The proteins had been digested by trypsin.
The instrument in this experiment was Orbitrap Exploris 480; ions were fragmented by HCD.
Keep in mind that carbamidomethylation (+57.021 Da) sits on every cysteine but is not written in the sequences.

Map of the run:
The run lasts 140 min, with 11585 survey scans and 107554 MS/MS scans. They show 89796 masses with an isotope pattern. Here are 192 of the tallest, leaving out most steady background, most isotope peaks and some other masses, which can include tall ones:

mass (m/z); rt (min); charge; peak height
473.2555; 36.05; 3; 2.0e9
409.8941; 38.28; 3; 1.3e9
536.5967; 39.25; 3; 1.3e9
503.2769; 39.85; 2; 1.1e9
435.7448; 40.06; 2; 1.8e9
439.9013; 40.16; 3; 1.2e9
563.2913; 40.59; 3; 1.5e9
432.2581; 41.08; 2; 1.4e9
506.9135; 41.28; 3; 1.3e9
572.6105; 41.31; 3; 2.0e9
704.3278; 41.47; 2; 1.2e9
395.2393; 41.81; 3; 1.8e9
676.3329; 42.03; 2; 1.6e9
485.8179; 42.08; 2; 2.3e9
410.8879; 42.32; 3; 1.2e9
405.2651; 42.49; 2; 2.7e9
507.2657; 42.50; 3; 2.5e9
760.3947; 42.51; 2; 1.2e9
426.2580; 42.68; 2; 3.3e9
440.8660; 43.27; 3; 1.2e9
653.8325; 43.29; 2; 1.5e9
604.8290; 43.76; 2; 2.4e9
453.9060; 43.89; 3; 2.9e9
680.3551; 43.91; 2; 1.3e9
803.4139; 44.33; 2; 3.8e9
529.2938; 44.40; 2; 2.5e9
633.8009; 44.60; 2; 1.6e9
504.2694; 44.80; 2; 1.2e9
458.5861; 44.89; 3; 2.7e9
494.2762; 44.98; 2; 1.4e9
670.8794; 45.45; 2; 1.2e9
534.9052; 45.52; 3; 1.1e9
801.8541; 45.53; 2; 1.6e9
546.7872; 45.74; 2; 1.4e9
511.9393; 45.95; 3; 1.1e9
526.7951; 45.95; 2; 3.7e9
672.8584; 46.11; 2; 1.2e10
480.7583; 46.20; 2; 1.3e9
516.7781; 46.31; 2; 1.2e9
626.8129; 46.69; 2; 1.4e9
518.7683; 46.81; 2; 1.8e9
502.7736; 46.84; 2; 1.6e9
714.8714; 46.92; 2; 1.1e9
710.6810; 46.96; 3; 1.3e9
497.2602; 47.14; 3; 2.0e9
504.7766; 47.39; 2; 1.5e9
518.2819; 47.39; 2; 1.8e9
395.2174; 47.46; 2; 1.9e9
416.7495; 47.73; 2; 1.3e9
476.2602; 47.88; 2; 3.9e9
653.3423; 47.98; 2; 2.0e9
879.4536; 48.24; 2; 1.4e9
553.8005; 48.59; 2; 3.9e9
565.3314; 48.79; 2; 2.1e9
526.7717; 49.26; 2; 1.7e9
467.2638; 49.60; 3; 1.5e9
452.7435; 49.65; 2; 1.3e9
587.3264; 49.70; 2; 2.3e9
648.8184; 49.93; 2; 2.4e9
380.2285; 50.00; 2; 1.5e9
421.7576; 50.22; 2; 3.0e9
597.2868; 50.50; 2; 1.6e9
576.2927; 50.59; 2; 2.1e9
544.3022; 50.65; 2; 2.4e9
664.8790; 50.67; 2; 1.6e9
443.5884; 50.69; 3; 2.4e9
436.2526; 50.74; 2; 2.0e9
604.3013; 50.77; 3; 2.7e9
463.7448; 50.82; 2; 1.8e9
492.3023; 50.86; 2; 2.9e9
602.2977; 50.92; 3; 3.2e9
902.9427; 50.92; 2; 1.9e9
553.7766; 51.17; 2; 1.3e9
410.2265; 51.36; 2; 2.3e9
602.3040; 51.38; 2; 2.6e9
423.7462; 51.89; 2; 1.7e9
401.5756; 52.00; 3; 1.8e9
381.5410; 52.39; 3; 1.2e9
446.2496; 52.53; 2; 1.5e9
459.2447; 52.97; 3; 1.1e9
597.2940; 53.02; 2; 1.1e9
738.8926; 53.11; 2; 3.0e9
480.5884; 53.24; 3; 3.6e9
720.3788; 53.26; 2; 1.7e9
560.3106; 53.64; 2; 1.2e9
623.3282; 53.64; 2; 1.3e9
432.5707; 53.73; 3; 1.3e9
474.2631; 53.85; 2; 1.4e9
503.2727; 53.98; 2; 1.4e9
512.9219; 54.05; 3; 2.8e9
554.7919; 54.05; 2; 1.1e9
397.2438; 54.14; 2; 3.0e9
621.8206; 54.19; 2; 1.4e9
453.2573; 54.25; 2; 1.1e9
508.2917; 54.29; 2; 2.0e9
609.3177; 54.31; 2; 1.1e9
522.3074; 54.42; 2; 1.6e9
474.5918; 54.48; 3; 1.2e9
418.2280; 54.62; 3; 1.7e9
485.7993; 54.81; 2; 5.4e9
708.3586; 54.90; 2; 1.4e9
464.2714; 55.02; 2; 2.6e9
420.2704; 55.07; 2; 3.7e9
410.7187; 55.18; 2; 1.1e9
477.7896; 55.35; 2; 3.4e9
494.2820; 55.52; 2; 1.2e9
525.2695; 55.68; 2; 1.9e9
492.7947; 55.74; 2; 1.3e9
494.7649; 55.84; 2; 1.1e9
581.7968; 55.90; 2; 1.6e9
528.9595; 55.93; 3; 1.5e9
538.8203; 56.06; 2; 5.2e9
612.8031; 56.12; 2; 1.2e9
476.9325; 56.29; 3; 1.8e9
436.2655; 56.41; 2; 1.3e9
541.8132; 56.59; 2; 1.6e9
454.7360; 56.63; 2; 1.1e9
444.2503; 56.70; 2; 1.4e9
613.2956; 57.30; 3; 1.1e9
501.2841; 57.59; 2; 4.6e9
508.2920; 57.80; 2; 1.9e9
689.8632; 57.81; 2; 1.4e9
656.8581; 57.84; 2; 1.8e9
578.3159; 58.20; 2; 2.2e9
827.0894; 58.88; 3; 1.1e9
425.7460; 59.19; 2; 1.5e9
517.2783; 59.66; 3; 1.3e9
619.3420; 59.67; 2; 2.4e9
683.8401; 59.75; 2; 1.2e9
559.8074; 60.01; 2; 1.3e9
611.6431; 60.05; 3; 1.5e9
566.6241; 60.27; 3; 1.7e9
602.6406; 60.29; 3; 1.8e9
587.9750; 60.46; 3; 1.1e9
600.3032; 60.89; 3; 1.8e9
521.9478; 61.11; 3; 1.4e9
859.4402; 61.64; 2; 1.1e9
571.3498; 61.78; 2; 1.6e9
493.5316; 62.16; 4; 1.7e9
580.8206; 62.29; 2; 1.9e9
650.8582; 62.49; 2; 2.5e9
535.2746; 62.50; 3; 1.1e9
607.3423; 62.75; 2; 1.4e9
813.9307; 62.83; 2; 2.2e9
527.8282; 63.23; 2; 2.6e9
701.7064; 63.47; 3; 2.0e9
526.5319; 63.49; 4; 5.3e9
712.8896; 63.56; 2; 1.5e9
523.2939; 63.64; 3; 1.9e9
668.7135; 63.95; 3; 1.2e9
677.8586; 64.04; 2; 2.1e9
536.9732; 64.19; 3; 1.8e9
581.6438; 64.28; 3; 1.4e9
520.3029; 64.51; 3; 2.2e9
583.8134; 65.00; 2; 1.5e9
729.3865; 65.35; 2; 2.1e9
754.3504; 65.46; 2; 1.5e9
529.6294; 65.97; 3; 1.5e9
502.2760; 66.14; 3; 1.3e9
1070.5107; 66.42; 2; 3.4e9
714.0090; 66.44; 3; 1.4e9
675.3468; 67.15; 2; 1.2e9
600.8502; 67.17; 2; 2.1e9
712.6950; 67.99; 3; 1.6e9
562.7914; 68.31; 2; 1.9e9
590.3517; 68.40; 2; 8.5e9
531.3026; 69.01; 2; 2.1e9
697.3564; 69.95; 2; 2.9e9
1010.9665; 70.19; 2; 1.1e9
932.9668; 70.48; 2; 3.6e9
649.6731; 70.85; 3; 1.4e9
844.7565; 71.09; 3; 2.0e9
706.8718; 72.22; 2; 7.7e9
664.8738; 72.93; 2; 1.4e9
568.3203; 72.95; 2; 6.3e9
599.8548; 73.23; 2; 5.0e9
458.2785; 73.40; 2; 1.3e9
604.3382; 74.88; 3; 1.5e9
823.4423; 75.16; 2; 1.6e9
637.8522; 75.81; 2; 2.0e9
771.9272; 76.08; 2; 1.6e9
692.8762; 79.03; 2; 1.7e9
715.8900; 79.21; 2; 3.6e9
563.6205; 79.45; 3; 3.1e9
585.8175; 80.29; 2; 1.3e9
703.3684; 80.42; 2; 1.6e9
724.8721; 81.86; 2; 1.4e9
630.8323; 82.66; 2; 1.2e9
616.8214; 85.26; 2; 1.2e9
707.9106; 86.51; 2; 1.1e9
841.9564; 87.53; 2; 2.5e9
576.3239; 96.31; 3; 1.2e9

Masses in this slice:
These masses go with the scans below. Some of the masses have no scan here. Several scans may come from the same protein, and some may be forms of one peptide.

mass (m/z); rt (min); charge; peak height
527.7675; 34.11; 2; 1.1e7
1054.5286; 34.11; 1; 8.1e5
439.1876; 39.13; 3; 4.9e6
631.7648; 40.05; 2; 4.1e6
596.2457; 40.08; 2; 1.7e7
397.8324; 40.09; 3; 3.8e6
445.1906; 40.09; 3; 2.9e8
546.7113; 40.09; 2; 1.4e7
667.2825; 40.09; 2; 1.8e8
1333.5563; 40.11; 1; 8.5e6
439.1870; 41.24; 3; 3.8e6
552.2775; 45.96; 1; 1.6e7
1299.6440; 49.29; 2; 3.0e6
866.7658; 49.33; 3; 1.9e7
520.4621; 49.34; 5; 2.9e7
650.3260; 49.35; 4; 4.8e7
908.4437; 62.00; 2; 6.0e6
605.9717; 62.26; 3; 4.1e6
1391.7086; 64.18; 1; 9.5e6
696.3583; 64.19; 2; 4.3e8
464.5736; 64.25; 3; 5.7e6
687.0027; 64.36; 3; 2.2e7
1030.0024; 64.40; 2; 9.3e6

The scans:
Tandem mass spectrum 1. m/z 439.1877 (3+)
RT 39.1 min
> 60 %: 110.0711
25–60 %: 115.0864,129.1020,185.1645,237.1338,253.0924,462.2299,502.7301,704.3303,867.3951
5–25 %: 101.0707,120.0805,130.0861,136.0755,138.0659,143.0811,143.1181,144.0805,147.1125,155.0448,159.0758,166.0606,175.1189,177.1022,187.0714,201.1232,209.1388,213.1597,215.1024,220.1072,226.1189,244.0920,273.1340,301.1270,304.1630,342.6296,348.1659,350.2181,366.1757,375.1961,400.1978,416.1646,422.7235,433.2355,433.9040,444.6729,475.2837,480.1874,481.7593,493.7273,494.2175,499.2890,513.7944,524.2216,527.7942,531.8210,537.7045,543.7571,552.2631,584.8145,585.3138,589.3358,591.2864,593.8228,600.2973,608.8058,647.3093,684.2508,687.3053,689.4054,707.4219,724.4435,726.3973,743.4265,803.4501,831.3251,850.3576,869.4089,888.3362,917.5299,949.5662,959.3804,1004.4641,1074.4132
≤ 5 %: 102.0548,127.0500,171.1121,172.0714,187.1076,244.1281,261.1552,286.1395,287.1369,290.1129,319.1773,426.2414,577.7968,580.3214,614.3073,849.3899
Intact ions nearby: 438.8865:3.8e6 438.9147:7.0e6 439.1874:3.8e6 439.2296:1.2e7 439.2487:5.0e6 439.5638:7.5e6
Match: AAVDAGFCD(-18.01)HDR (45%) or AAVDAGFCDHD(-18.01)R (45%)
Source protein: Acryloyl-CoA reductase electron transfer subunit beta (acrA, A0A6N2VKM1, Bacteroides intestinalis)
Matched peaks (first sequence): imm(H) = 110.0711; a2 = 115.0864; imm(F) = 120.0805; b2 = 143.0811; y1 = 175.1189; internal DAG = 244.0920; internal AVD = 286.1395; y5(2+) = 342.6296; y6(2+) = 416.1646; y7(2+) = 444.6729; y8(2+) = 480.1874; y4 = 524.2216; y9(2+) = 537.7045; y5 = 684.2508; y6 = 831.3251; y7 = 888.3362; y8 = 959.3804; y9 = 1074.4132

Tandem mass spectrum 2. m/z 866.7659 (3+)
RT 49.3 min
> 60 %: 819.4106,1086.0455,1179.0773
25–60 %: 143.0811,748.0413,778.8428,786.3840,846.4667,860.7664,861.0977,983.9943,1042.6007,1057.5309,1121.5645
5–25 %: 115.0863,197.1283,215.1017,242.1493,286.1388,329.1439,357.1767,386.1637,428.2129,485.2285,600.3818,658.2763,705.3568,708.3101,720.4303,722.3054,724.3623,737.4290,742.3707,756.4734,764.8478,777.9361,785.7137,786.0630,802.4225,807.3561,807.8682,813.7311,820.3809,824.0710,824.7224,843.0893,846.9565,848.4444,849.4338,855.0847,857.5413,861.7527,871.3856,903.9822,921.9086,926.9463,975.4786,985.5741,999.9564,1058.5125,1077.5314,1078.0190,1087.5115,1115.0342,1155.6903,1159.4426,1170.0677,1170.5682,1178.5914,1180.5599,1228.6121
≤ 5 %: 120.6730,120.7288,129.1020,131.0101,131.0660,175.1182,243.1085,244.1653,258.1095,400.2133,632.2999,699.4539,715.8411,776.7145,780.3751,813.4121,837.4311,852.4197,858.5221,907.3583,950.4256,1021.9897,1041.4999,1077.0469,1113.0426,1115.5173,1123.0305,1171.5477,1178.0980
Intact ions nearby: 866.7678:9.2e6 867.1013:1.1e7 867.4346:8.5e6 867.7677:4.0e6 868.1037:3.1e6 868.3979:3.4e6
Match: AAVDAGFCDHDRQIGQTGVTVRPK (99%)
Source protein: Acryloyl-CoA reductase electron transfer subunit beta (acrA, A0A6N2VKM1, Bacteroides intestinalis)
Matched peaks: a2 = 115.0863; y1-H2O = 129.1020; b2 = 143.0811; internal VD = 215.1017; b3 = 242.1493; y2 = 244.1653; internal AVD = 286.1388; b4 = 357.1767; b5 = 428.2129; b6 = 485.2285; y5 = 600.3818; b7 = 632.2999; b12(2+) = 658.2763; y6 = 699.4539; y13(2+) = 720.4303; b13(2+) = 722.3054; y7 = 756.4734; y14(2+) = 777.9361; b14(2+) = 778.8428; y21(3+) = 786.3840; b15(2+) = 807.3561; y22(3+) = 819.4106; y23(3+) = 843.0893; y15(2+) = 846.4667; p-H2O(3+) = 860.7664; p-NH3(3+) = 861.0977; b16(2+) = 871.3856; y16(2+) = 903.9822; b9 = 907.3583; b17(2+) = 921.9086; b18(2+) = 950.4256; y17-NH3(2+) = 975.4786; y17(2+) = 983.9943; y9 = 985.5741; b19(2+) = 999.9564; y10 = 1042.6007; y18(2+) = 1057.5309; y19-H2O(2+) = 1077.0469; y19-NH3(2+) = 1077.5314; y19(2+) = 1086.0455; y20-NH3(2+) = 1113.0426; y20(2+) = 1121.5645; y11 = 1155.6903; b11 = 1159.4426; y21-H2O(2+) = 1170.0677; y21-NH3(2+) = 1170.5682; y21(2+) = 1179.0773; y22(2+) = 1228.6121

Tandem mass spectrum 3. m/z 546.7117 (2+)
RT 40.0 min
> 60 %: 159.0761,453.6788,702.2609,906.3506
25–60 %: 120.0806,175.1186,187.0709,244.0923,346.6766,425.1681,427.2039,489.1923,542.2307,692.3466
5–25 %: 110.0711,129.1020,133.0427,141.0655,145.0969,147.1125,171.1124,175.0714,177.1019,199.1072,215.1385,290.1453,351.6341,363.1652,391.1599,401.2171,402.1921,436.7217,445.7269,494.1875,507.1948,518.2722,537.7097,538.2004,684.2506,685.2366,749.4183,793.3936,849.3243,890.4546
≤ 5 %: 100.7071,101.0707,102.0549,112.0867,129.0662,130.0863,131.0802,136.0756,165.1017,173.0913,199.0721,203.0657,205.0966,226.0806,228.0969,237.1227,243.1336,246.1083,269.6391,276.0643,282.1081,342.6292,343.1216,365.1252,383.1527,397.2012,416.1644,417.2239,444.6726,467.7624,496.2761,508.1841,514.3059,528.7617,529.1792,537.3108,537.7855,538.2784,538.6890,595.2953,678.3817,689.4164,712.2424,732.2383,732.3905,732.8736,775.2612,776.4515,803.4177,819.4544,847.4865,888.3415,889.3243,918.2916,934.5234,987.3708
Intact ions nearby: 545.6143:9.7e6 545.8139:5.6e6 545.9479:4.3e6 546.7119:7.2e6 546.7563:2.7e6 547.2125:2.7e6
Match: DAGFCDHDR (99%)
Source protein: Acryloyl-CoA reductase electron transfer subunit beta (acrA, A0A6N2VKM1, Bacteroides intestinalis)
Matched peaks: internal AG-CO = 101.0707; imm(H) = 110.0711; imm(R-NH3) = 112.0867; imm(F) = 120.0806; internal AG = 129.0662; imm(C(cam)) = 133.0427; a2 = 159.0761; y1 = 175.1186; internal GF-CO = 177.1019; b2 = 187.0709; internal GF = 205.0966; b3-H2O = 226.0806; b3 = 244.0923; internal CD = 276.0643; y2 = 290.1453; y5-H2O(2+) = 342.6292; y5-NH3(2+) = 343.1216; y5(2+) = 351.6341; a4 = 363.1652; internal GFC = 365.1252; b4 = 391.1599; y6-H2O(2+) = 416.1644; y6(2+) = 425.1681; y3 = 427.2039; y7-H2O(2+) = 444.6726; y7(2+) = 453.6788; y8(2+) = 489.1923; p-H2O(2+) = 537.7097; p-NH3(2+) = 538.2004; y4 = 542.2307; y5-H2O = 684.2506; y5-NH3 = 685.2366; y5 = 702.2609; y6 = 849.3243; y7-H2O = 888.3415; y7-NH3 = 889.3243; y7 = 906.3506

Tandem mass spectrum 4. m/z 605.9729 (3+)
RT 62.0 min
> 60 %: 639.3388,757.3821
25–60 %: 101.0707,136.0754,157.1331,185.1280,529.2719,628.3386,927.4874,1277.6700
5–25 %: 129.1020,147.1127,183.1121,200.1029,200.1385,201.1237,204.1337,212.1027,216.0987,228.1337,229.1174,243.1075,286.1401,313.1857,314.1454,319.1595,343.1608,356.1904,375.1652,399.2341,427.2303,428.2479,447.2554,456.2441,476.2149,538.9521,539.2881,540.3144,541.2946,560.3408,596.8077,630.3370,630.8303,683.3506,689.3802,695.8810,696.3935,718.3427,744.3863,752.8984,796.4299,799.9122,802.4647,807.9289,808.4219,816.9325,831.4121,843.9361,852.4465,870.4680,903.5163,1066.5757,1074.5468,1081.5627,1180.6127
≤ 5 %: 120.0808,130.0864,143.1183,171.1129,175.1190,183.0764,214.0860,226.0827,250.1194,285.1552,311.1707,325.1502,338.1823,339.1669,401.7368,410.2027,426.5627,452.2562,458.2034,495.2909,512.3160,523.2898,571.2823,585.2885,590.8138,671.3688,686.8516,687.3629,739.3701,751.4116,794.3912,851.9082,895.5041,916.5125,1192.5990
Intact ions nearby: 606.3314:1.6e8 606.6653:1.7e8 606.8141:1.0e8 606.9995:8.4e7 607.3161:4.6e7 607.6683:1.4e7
Match: LDTNYQGEVINHDVAK (90%)
Source protein: Acryloyl-CoA reductase electron transfer subunit beta (acrA, A0A6N2VKM1, Bacteroides intestinalis)
Matched peaks: imm(Q) = 101.0707; y1-H2O = 129.1020; y1-NH3 = 130.0864; imm(Y) = 136.0754; y1 = 147.1127; y2-H2O = 200.1385; a2 = 201.1237; b2 = 229.1174; y5(2+) = 285.1552; y10(2+) = 541.2946; y11-NH3(2+) = 596.8077; y6 = 683.3506; y12(2+) = 686.8516; y14(2+) = 794.3912; y7 = 796.4299; y15(2+) = 851.9082; y8 = 895.5041; y10 = 1081.5627; y11-NH3 = 1192.5990

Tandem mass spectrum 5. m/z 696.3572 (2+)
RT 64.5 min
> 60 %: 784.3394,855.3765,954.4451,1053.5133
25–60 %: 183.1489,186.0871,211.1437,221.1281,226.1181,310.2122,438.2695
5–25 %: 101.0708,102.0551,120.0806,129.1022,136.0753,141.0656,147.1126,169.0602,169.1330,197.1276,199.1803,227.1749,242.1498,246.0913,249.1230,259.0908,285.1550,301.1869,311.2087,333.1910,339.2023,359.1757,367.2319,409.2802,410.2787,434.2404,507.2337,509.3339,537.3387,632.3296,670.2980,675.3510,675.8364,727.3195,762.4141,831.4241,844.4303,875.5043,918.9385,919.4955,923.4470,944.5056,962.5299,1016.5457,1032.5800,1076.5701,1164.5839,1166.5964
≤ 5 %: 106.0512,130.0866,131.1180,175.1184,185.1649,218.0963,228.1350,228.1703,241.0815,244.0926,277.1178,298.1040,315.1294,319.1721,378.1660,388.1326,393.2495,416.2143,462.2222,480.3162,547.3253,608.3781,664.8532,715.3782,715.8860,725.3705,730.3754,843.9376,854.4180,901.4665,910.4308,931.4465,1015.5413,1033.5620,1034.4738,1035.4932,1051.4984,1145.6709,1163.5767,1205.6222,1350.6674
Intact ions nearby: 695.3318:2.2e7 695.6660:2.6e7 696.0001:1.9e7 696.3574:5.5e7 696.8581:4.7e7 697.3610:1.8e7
Match: GAPIVVAGGYGMGSR (99%)
Source protein: Acryloyl-CoA reductase electron transfer subunit beta (acrA, A0A6N2VKM1, Bacteroides intestinalis)
Matched peaks: a2 = 101.0708; imm(Y) = 136.0753; y1 = 175.1184; internal PI-CO = 183.1489; internal AGG = 186.0871; internal PI = 211.1437; b3 = 226.1181; internal VAG = 228.1350; internal GMG = 246.0913; internal VAGG = 285.1550; internal PIV = 310.2122; a4 = 311.2087; y3 = 319.1721; b4 = 339.2023; internal PIVV = 409.2802; a5 = 410.2787; b5 = 438.2695; internal PIVVA = 480.3162; y5 = 507.2337; b6 = 537.3387; b7 = 608.3781; y13(2+) = 632.3296; y6 = 670.2980; y7 = 727.3195; y8 = 784.3394; y9 = 855.3765; y10 = 954.4451; y11-H2O = 1035.4932; y11 = 1053.5133; y12 = 1166.5964

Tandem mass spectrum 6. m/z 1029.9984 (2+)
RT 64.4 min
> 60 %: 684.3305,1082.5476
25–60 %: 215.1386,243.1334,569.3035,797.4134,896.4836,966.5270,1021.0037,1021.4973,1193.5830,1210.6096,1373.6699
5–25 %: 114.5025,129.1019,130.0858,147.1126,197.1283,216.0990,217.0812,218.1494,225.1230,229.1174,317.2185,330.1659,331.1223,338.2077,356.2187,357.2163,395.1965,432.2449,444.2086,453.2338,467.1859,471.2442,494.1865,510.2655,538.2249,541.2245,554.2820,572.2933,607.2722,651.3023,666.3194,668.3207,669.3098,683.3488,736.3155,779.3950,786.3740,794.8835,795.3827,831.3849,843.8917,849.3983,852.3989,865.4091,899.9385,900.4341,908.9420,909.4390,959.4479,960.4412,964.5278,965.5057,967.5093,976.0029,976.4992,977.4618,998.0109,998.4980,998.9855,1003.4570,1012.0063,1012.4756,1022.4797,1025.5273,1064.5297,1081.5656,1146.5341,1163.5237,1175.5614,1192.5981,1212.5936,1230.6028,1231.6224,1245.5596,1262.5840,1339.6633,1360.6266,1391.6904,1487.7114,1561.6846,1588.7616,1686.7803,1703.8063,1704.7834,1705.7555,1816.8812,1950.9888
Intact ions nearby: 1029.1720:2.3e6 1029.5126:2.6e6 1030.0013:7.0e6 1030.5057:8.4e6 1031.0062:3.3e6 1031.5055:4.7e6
Match: EILDTNYQGEVIN(+0.98)HDVAK (99%)
Source protein: Acryloyl-CoA reductase electron transfer subunit beta (acrA, A0A6N2VKM1, Bacteroides intestinalis)
Matched peaks: y1-H2O = 129.1019; y1-NH3 = 130.0858; y1 = 147.1126; a2 = 215.1386; internal TN = 216.0990; internal DT = 217.0812; y2 = 218.1494; b2-H2O = 225.1230; internal LD = 229.1174; b2 = 243.1334; y3 = 317.2185; internal LDT = 330.1659; internal DTN = 331.1223; b3-H2O = 338.2077; b3 = 356.2187; y4 = 432.2449; internal LDTN = 444.2086; b4-H2O = 453.2338; internal N(+0.98)HDV = 467.1859; b4 = 471.2442; internal DTNY = 494.1865; b5-H2O = 554.2820; y5 = 569.3035; b5 = 572.2933; y6-H2O = 666.3194; b6-H2O = 668.3207; b6-NH3 = 669.3098; y6 = 684.3305; y14-NH3(2+) = 786.3740; y14(2+) = 794.8835; y14(2+)+i = 795.3827; y7 = 797.4134; b7-H2O = 831.3849; y15-NH3(2+) = 843.8917; b7 = 849.3983; y15(2+) = 852.3989; y8 = 896.4836; y16-H2O(2+) = 899.9385; y16-NH3(2+) = 900.4341; y16(2+) = 908.9420; y16(2+)+i = 909.4390; b8-H2O = 959.4479; b8 = 977.4618; p-H2O(2+) = 1021.0037; p-NH3(2+) = 1021.4973; y9 = 1025.5273; y10-H2O = 1064.5297; y10 = 1082.5476; b10 = 1163.5237; y11-H2O = 1192.5981; y11-NH3 = 1193.5830; y11 = 1210.6096; b11-NH3 = 1245.5596; b11 = 1262.5840; y12 = 1373.6699; y13 = 1487.7114; y14 = 1588.7616; y16 = 1816.8812

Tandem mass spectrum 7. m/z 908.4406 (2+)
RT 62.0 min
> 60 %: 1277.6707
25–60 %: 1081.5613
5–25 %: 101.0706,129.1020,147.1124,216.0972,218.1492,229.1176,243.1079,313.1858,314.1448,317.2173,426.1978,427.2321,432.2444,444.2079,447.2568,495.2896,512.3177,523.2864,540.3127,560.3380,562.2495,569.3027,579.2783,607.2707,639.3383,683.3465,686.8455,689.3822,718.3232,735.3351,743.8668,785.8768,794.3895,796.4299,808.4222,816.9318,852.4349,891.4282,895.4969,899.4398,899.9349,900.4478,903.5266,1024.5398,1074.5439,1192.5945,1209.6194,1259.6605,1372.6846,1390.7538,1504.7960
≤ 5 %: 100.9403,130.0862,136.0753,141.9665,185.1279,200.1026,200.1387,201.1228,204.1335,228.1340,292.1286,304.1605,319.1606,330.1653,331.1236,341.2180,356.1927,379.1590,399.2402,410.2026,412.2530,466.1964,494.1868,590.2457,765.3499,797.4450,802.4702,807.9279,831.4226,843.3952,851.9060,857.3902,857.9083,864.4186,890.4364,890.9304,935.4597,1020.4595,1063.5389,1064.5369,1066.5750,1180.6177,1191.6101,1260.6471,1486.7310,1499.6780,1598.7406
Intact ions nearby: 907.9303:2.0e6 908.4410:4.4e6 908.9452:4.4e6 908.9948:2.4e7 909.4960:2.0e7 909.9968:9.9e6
The same neutral mass as scan 4, in a different charge state and at about the same time. The peaks in common include that scan's y1, y6, y7, y8, y10, y12(2+), y14(2+) and y15(2+).
Match: LDTNYQGEVINHDVAK (99%)
Source protein: Acryloyl-CoA reductase electron transfer subunit beta (acrA, A0A6N2VKM1, Bacteroides intestinalis)
Matched peaks: imm(Q) = 101.0706; y1-H2O = 129.1020; y1-NH3 = 130.0862; imm(Y) = 136.0753; y1 = 147.1124; y2-H2O = 200.1387; a2 = 201.1228; internal TN = 216.0972; y2 = 218.1492; internal IN = 228.1340; b2 = 229.1176; internal YQ = 292.1286; y3 = 317.2173; b3 = 330.1653; internal DTN = 331.1236; internal TNY = 379.1590; b4-H2O = 426.1978; y4 = 432.2444; b4 = 444.2079; internal DTNY = 494.1868; y5 = 569.3027; a5 = 579.2783; b5-NH3 = 590.2457; b5 = 607.2707; y6 = 683.3465; y12(2+) = 686.8455; b6 = 735.3351; y13(2+) = 743.8668; y14-NH3(2+) = 785.8768; y14(2+) = 794.3895; y7 = 796.4299; y15-NH3(2+) = 843.3952; y15(2+) = 851.9060; y8 = 895.4969; p-H2O(2+) = 899.4398; p-NH3(2+) = 899.9349; b9 = 1020.4595; y9 = 1024.5398; y10-NH3 = 1064.5369; y10 = 1081.5613; y11-H2O = 1191.6101; y11-NH3 = 1192.5945; y11 = 1209.6194; y12 = 1372.6846; y13 = 1486.7310; b13 = 1499.6780; b14 = 1598.7406

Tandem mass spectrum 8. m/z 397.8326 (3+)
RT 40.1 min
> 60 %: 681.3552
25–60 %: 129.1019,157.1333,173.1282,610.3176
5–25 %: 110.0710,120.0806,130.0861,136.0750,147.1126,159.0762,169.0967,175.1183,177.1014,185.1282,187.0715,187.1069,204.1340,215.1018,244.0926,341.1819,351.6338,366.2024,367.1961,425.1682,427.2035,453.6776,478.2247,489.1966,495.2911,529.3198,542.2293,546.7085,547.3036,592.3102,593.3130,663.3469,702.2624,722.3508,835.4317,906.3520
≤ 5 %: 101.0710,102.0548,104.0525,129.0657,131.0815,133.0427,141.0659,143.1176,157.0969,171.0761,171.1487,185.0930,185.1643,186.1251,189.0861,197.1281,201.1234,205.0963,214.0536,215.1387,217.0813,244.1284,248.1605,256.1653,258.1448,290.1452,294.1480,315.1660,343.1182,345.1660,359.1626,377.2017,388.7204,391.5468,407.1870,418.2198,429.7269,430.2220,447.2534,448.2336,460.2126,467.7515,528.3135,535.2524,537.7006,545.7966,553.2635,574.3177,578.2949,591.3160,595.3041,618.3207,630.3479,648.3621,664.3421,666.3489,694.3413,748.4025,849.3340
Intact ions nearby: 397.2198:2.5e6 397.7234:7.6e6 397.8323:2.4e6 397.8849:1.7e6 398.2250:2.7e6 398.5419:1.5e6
Against scan 3, the neutral mass is about 99.07 Da heavier. The two peak together, so the shorter may have broken off the longer in the ion source. Shared peaks include that scan's y4, y5, y5(2+), y6, y6(2+), y7, y7(2+) and y8(2+).
Match: VDAGFCDHDR (99%)
Source protein: Acryloyl-CoA reductase electron transfer subunit beta (acrA, A0A6N2VKM1, Bacteroides intestinalis)
Matched peaks: imm(H) = 110.0710; imm(F) = 120.0806; imm(C(cam)) = 133.0427; y1 = 175.1183; a2 = 187.1069; b2 = 215.1018; internal DAG = 244.0926; a3 = 258.1448; y2 = 290.1452; y5-NH3(2+) = 343.1182; y5(2+) = 351.6338; y6(2+) = 425.1682; y3 = 427.2035; y7(2+) = 453.6776; y8(2+) = 489.1966; y9-H2O(2+) = 537.7006; y4 = 542.2293; y9(2+) = 546.7085; y5 = 702.2624; y6 = 849.3340; y7 = 906.3520

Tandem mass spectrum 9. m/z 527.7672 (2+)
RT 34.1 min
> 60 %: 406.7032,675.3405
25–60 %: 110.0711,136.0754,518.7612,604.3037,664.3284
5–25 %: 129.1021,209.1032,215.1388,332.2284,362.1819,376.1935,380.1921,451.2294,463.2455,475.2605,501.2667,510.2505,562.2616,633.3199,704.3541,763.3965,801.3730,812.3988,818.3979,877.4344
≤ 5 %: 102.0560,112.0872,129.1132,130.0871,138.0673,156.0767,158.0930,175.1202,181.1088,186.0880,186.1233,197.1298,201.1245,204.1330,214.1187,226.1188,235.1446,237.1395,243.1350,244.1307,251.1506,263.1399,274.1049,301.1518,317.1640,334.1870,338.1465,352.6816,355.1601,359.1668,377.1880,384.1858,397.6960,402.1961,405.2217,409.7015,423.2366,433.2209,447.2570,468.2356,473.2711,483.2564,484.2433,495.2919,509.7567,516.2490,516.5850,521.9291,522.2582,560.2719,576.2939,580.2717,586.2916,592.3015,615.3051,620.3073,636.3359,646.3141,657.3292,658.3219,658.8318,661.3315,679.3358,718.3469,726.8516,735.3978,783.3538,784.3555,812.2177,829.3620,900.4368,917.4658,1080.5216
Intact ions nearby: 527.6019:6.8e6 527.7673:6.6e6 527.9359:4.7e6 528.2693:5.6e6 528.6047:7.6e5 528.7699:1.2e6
Match: ELHAEVGGSR (99%)
Source protein: Acryloyl-CoA reductase electron transfer subunit beta (acrA, A0A6N2VKM1, Bacteroides intestinalis)
Matched peaks: a1 = 102.0560; imm(H) = 110.0711; imm(R-NH3) = 112.0872; imm(R) = 129.1132; y1-NH3 = 158.0930; y1 = 175.1202; internal HA-CO = 181.1088; internal HA = 209.1032; internal VGG = 214.1187; a2 = 215.1388; b2 = 243.1350; internal LH = 251.1506; internal HAE = 338.1465; y4-NH3 = 359.1668; b3-H2O = 362.1819; y4 = 376.1935; b3 = 380.1921; y8-H2O(2+) = 397.6960; y8(2+) = 406.7032; a4 = 423.2366; b4-H2O = 433.2209; b4 = 451.2294; y9(2+) = 463.2455; y5 = 475.2605; p-H2O(2+) = 518.7612; b5-H2O = 562.2616; b5 = 580.2717; y6-H2O = 586.2916; y6 = 604.3037; y7-H2O = 657.3292; b6-H2O = 661.3315; y7 = 675.3405; b6 = 679.3358; b7-H2O = 718.3469; y8 = 812.3988
Likely also present: KGDTVYVNAGEDKGK (3+), giving b2 = 186.1233; y2 = 204.1330; b3 = 301.1518; y3 = 332.2284; b4 = 402.1961; y4 = 447.2570; b5 = 501.2667; y5 = 576.2939; y6 = 633.3199; b6 = 664.3284; y7 = 704.3541; b7 = 763.3965; y8 = 818.3979; b8 = 877.4344; y9 = 917.4658

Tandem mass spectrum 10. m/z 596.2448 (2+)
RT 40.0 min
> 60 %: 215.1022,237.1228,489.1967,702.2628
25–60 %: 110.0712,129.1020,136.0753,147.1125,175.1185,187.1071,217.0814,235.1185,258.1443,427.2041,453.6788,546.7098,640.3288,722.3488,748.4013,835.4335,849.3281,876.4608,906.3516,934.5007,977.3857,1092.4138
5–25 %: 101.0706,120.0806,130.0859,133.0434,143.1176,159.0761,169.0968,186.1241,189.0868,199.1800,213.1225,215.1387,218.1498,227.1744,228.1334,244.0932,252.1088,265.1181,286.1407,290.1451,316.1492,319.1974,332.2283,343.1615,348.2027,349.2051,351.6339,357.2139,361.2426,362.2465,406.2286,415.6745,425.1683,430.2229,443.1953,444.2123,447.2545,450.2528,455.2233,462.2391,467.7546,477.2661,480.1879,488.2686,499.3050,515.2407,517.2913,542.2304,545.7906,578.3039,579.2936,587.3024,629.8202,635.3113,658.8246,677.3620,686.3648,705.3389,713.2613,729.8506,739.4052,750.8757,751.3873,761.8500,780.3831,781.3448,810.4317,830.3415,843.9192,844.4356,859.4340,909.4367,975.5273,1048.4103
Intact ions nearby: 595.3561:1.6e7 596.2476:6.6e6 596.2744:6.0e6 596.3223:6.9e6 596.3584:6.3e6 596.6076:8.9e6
Same neutral mass as scan 8, at another charge and at about the same time. Shared peaks include that scan's y5, y5(2+), y6, y6(2+), y7, y7(2+), y8(2+) and y9(2+).
Match: VDAGFCDHDR (99%)
Source protein: Acryloyl-CoA reductase electron transfer subunit beta (acrA, A0A6N2VKM1, Bacteroides intestinalis)
Matched peaks: imm(H) = 110.0712; imm(F) = 120.0806; imm(C(cam)) = 133.0434; y1 = 175.1185; a2 = 187.1071; b2 = 215.1022; internal DAG = 244.0932; a3 = 258.1443; b3 = 286.1407; y2 = 290.1451; b4 = 343.1615; y5(2+) = 351.6339; y6(2+) = 425.1683; y3 = 427.2041; y7(2+) = 453.6788; y8-H2O(2+) = 480.1879; y8(2+) = 489.1967; y4 = 542.2304; y9(2+) = 546.7098; y5 = 702.2628; y6 = 849.3281; y7 = 906.3516; y8 = 977.3857; y9 = 1092.4138

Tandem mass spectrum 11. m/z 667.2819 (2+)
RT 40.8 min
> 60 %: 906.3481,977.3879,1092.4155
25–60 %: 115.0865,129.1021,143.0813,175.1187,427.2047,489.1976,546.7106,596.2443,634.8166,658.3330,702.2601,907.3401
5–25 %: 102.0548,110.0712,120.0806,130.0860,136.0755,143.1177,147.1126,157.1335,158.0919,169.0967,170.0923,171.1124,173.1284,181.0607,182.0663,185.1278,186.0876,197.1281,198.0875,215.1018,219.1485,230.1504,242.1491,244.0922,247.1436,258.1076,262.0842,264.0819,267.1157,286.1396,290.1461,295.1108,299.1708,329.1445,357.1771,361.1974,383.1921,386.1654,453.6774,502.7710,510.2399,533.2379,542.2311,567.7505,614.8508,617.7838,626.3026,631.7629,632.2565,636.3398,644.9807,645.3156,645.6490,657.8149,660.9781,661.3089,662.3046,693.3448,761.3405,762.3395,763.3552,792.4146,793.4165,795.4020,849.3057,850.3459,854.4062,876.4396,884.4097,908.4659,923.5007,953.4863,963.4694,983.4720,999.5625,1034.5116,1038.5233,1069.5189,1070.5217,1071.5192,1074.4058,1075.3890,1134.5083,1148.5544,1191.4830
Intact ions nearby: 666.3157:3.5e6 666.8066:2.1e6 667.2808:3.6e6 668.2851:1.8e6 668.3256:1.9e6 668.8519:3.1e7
Compared with scan 8, this peptide measures about 142.07 Da heavier. The two peak together, so the shorter may have broken off the longer in the ion source. Shared peaks include that scan's y2, y3, y4, y5, y7, y7(2+), y8(2+) and y9(2+). Shifted by that mass: that scan's b2 to 357.1771 (b4 here).
Match: AAVDAGFCDHDR (99%)
Source protein: Acryloyl-CoA reductase electron transfer subunit beta (acrA, A0A6N2VKM1, Bacteroides intestinalis)
Matched peaks: imm(H) = 110.0712; a2 = 115.0865; imm(F) = 120.0806; b2 = 143.0813; internal AV-CO = 143.1177; y1-NH3 = 158.0919; internal AV = 171.1124; y1 = 175.1187; internal VD = 215.1018; b3 = 242.1491; internal DAG = 244.0922; internal AVD = 286.1396; y2 = 290.1461; b4 = 357.1771; y3 = 427.2047; y7(2+) = 453.6774; y8(2+) = 489.1976; y4 = 542.2311; y9(2+) = 546.7106; y10(2+) = 596.2443; y11(2+) = 631.7629; y5 = 702.2601; y7 = 906.3481; y8 = 977.3879; y9-H2O = 1074.4058; y9-NH3 = 1075.3890; y9 = 1092.4155; y10 = 1191.4830
Likely also present: IANANGVSDGSISK (2+), giving y1 = 147.1126; b2 = 185.1278; b3 = 299.1708; y7 = 693.3448; y10 = 963.4694; y11 = 1034.5116; y12 = 1148.5544

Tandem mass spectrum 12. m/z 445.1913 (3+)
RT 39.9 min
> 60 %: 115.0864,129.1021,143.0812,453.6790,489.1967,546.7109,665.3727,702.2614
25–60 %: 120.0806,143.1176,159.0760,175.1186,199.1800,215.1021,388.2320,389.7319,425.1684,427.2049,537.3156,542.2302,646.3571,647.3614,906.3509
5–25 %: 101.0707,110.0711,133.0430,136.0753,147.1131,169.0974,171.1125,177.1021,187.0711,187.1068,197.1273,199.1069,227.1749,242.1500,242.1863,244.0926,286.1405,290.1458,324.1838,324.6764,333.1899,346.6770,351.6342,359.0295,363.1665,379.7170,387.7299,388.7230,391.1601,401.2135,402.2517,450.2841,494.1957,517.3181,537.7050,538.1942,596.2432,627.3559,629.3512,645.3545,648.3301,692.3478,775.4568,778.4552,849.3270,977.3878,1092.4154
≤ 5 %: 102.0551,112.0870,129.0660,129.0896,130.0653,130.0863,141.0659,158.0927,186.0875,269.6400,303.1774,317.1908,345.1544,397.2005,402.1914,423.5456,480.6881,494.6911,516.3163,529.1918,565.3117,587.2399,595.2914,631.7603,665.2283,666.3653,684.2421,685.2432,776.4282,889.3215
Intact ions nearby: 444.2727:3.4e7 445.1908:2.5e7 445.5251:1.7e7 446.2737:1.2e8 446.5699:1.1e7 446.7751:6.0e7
The same neutral mass as scan 11, at another charge. The peaks in common include scan 11's y7, y7(2+), y8, y8(2+), y9, y9(2+), y10(2+) and y11(2+).
Match: AAVDAGFCDHDR (99%)
Source protein: Acryloyl-CoA reductase electron transfer subunit beta (acrA, A0A6N2VKM1, Bacteroides intestinalis)
Matched peaks: internal AG-CO = 101.0707; imm(H) = 110.0711; imm(R-NH3) = 112.0870; a2 = 115.0864; imm(F) = 120.0806; internal AG = 129.0660; imm(C(cam)) = 133.0430; b2 = 143.0812; internal AV-CO = 143.1176; y1-NH3 = 158.0927; internal DA-CO = 159.0760; internal AV = 171.1125; y1 = 175.1186; internal DA = 187.0711; internal VD-CO = 187.1068; internal VD = 215.1021; b3 = 242.1500; internal DAG = 244.0926; internal AVD = 286.1405; y2 = 290.1458; y5(2+) = 351.6342; internal DAGF = 391.1601; y6(2+) = 425.1684; y3 = 427.2049; y7(2+) = 453.6790; y8-NH3(2+) = 480.6881; y8(2+) = 489.1967; y9-H2O(2+) = 537.7050; y9-NH3(2+) = 538.1942; y4 = 542.2302; y9(2+) = 546.7109; y10-H2O(2+) = 587.2399; y10(2+) = 596.2432; y11(2+) = 631.7603; y5 = 702.2614; y6 = 849.3270; y7-NH3 = 889.3215; y7 = 906.3509; y8 = 977.3878; y9 = 1092.4154

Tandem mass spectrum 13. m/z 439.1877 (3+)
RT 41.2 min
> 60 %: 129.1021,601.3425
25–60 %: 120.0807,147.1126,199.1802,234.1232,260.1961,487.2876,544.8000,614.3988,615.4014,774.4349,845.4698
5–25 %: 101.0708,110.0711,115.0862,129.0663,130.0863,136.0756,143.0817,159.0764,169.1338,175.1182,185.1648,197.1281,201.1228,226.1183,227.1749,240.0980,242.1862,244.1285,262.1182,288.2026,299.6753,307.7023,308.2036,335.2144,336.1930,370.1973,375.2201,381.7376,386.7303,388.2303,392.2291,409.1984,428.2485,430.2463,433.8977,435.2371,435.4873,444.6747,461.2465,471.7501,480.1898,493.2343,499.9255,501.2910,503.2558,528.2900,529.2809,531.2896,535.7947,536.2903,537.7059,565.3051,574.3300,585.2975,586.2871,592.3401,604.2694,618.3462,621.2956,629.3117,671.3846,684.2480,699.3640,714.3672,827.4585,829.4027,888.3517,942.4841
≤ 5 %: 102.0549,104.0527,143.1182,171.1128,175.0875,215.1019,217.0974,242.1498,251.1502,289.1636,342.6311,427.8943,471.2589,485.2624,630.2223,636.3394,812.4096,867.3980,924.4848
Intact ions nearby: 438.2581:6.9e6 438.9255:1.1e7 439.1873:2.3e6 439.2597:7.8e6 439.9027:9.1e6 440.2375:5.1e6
Match: AAVDAGFCDHD(-18.01)R (30%) or AAVDAGFCD(-18.01)HDR (5%)
Source protein: Acryloyl-CoA reductase electron transfer subunit beta (acrA, A0A6N2VKM1, Bacteroides intestinalis), if the peptide is right
Matched peaks (first sequence): imm(H) = 110.0711; a2 = 115.0862; imm(F) = 120.0807; b2 = 143.0817; y1 = 175.1182; b3 = 242.1498; y5(2+) = 342.6311; y3 = 409.1984; y7(2+) = 444.6747; y8(2+) = 480.1898; y9(2+) = 537.7059; y5 = 684.2480; y7 = 888.3517

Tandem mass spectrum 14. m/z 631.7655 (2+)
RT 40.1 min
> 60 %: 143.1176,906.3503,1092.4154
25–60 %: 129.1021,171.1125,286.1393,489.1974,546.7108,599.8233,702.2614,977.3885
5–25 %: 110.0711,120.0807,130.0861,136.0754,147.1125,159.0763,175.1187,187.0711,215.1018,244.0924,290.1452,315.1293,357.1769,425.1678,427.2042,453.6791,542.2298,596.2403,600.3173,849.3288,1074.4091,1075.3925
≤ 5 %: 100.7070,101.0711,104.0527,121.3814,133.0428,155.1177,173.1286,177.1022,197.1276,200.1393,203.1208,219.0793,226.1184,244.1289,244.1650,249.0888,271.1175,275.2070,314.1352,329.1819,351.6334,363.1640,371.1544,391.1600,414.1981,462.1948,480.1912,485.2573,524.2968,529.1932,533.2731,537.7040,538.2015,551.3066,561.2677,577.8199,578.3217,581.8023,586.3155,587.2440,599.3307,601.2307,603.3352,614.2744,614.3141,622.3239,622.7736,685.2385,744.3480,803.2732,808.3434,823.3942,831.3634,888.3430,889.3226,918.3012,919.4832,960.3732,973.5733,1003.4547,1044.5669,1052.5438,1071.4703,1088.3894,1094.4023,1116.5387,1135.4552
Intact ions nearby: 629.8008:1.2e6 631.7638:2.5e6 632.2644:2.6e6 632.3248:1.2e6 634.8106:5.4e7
Relative to scan 11, this peptide measures about 71.03 Da lighter. Recurring here: that scan's y5, y7, y7(2+), y8, y8(2+), y9, y9(2+) and y10(2+). Moved by the same mass: that scan's b3 to 171.1125 (b2 here), b4 to 286.1393 (b3 here).
Match: AVDAGFCDHDR (99%)
Source protein: Acryloyl-CoA reductase electron transfer subunit beta (acrA, A0A6N2VKM1, Bacteroides intestinalis)
Matched peaks: imm(H) = 110.0711; imm(F) = 120.0807; imm(C(cam)) = 133.0428; a2 = 143.1176; internal DA-CO = 159.0763; b2 = 171.1125; y1 = 175.1187; internal DA = 187.0711; internal VD = 215.1018; internal DAG = 244.0924; b3 = 286.1393; y2 = 290.1452; a4 = 329.1819; y5(2+) = 351.6334; b4 = 357.1769; internal DAGF = 391.1600; b5 = 414.1981; y6(2+) = 425.1678; y3 = 427.2042; y7(2+) = 453.6791; y8-H2O(2+) = 480.1912; y8(2+) = 489.1974; a6 = 533.2731; y9-H2O(2+) = 537.7040; y9-NH3(2+) = 538.2015; y4 = 542.2298; y9(2+) = 546.7108; b6 = 561.2677; y10-H2O(2+) = 587.2440; y10(2+) = 596.2403; y5-NH3 = 685.2385; y5 = 702.2614; y6 = 849.3288; y7-H2O = 888.3430; y7-NH3 = 889.3226; y7 = 906.3503; y8 = 977.3885; y9-H2O = 1074.4091; y9-NH3 = 1075.3925; y9 = 1092.4154

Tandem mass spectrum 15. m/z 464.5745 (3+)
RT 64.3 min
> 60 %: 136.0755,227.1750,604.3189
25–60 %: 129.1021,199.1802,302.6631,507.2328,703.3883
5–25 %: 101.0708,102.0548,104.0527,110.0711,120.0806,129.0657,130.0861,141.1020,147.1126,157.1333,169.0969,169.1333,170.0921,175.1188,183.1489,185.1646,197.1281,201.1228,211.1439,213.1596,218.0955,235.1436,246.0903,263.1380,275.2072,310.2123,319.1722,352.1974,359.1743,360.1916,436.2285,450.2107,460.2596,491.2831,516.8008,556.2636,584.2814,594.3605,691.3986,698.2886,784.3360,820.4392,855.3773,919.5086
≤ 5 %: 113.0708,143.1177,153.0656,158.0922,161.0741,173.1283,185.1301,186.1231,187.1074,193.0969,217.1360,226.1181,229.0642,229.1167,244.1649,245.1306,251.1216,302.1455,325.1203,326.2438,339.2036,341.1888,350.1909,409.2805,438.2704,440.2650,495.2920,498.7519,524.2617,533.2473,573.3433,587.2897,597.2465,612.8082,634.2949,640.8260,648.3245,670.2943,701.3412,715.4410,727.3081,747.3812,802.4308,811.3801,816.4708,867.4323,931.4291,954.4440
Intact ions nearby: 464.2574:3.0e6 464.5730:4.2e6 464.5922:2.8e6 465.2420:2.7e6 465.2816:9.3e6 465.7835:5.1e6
Same neutral mass as scan 5, in a different charge state and at about the same time. Shared peaks include scan 5's b5, y1, y3, y5, y6, y8, y9 and y10.
Match: GAPIVVAGGYGMGSR (99%)
Source protein: Acryloyl-CoA reductase electron transfer subunit beta (acrA, A0A6N2VKM1, Bacteroides intestinalis)
Matched peaks: a2 = 101.0708; imm(M) = 104.0527; b2 = 129.0657; imm(Y) = 136.0755; y1-NH3 = 158.0922; y1 = 175.1188; b3 = 226.1181; y3-NH3 = 302.1455; internal PIV = 310.2123; y3 = 319.1722; b4 = 339.2036; internal PIVV = 409.2805; b5 = 438.2704; y4 = 450.2107; y5 = 507.2328; y6 = 670.2943; y8 = 784.3360; y9 = 855.3773; y10 = 954.4440
Likely also present: NMLIVESLTDKK (3+), giving y1 = 147.1126; b2 = 246.0903; y2 = 275.2072; b3 = 359.1743; y4 = 491.2831; y6 = 691.3986; y7 = 820.4392; y8 = 919.5086

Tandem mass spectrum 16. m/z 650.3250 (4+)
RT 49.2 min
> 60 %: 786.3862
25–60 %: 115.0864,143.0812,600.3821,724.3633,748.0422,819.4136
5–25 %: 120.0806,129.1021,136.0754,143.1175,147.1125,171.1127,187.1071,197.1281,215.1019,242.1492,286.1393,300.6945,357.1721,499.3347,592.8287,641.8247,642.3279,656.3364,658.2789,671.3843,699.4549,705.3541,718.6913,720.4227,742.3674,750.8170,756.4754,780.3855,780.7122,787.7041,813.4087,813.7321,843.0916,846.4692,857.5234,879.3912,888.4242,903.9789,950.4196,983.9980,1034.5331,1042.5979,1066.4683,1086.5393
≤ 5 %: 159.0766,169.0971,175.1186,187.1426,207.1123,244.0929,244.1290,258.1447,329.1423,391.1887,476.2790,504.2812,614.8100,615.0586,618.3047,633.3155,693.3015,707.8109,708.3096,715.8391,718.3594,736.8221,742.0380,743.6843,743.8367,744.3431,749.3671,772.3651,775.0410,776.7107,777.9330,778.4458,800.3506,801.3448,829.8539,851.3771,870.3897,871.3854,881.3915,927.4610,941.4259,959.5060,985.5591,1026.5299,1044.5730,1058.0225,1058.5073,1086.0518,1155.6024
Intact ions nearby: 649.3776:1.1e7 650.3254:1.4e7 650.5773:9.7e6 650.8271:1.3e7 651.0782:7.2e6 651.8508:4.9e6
Same neutral mass as scan 2, at another charge and at about the same time. Shared peaks include scan 2's y14(2+), y15(2+), y16(2+), y17(2+), y19(2+), y21(3+), y22(3+) and y23(3+).
Match: AAVDAGFCDHDRQIGQTGVTVRPK (99%)
Source protein: Acryloyl-CoA reductase electron transfer subunit beta (acrA, A0A6N2VKM1, Bacteroides intestinalis)
Matched peaks: a2 = 115.0864; imm(F) = 120.0806; y1-H2O = 129.1021; b2 = 143.0812; internal AV-CO = 143.1175; y1 = 147.1125; internal TG = 159.0766; internal AV = 171.1127; internal VD-CO = 187.1071; internal VD = 215.1019; b3 = 242.1492; internal DAG = 244.0929; internal TGV = 258.1447; internal AVD = 286.1393; y5(2+) = 300.6945; b4 = 357.1721; y4 = 499.3347; y5 = 600.3821; y22(4+) = 614.8100; y22(4+)+i = 615.0586; y17(3+) = 656.3364; b12(2+) = 658.2789; y6 = 699.4549; y18(3+) = 705.3541; y13(2+) = 720.4227; y19(3+) = 724.3633; y20(3+) = 748.0422; y7 = 756.4754; y14(2+) = 777.9330; y21(3+) = 786.3862; y22(3+) = 819.4136; y23(3+) = 843.0916; y15(2+) = 846.4692; y8 = 857.5234; b16(2+) = 871.3854; y16(2+) = 903.9789; b18-H2O(2+) = 941.4259; b18(2+) = 950.4196; y17(2+) = 983.9980; y10 = 1042.5979; y19(2+) = 1086.0518

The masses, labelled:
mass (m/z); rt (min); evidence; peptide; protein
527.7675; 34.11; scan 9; ELHAEVGGSR; acrA
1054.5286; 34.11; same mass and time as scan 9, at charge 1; ELHAEVGGSR; acrA
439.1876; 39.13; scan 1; AAVDAGFCD(-18.01)HDR (site uncertain); acrA
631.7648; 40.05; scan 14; AVDAGFCDHDR; acrA
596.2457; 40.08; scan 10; VDAGFCDHDR; acrA
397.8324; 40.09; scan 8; VDAGFCDHDR; acrA
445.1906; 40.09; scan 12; AAVDAGFCDHDR; acrA
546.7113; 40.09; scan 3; DAGFCDHDR; acrA
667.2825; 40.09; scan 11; AAVDAGFCDHDR; acrA
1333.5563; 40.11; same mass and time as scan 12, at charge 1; AAVDAGFCDHDR; acrA
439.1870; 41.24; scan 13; AAVDAGFCDHD(-18.01)R (only a guess); acrA, if the peptide is right
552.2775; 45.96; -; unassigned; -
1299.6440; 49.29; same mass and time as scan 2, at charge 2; AAVDAGFCDHDRQIGQTGVTVRPK; acrA
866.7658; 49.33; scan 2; AAVDAGFCDHDRQIGQTGVTVRPK; acrA
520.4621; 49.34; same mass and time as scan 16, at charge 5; AAVDAGFCDHDRQIGQTGVTVRPK; acrA
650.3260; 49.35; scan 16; AAVDAGFCDHDRQIGQTGVTVRPK; acrA
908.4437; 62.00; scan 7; LDTNYQGEVINHDVAK; acrA
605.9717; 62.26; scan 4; LDTNYQGEVINHDVAK; acrA
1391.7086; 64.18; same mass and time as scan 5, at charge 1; GAPIVVAGGYGMGSR; acrA
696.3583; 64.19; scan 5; GAPIVVAGGYGMGSR; acrA
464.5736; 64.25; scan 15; GAPIVVAGGYGMGSR; acrA
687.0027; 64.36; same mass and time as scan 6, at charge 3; EILDTNYQGEVIN(+0.98)HDVAK; acrA
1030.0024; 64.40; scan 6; EILDTNYQGEVIN(+0.98)HDVAK; acrA

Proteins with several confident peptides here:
- Scans 1, 2, 3, 4, 5, 6, 7, 8, 9, 10, 11, 12, 14, 15 and 16: 9 peptides of Acryloyl-CoA reductase electron transfer subunit beta (acrA, A0A6N2VKM1, Bacteroides intestinalis). These scans cover residues 176-193, 218-232 and 244-277 of its 339 residues. Scan 13 may belong here too.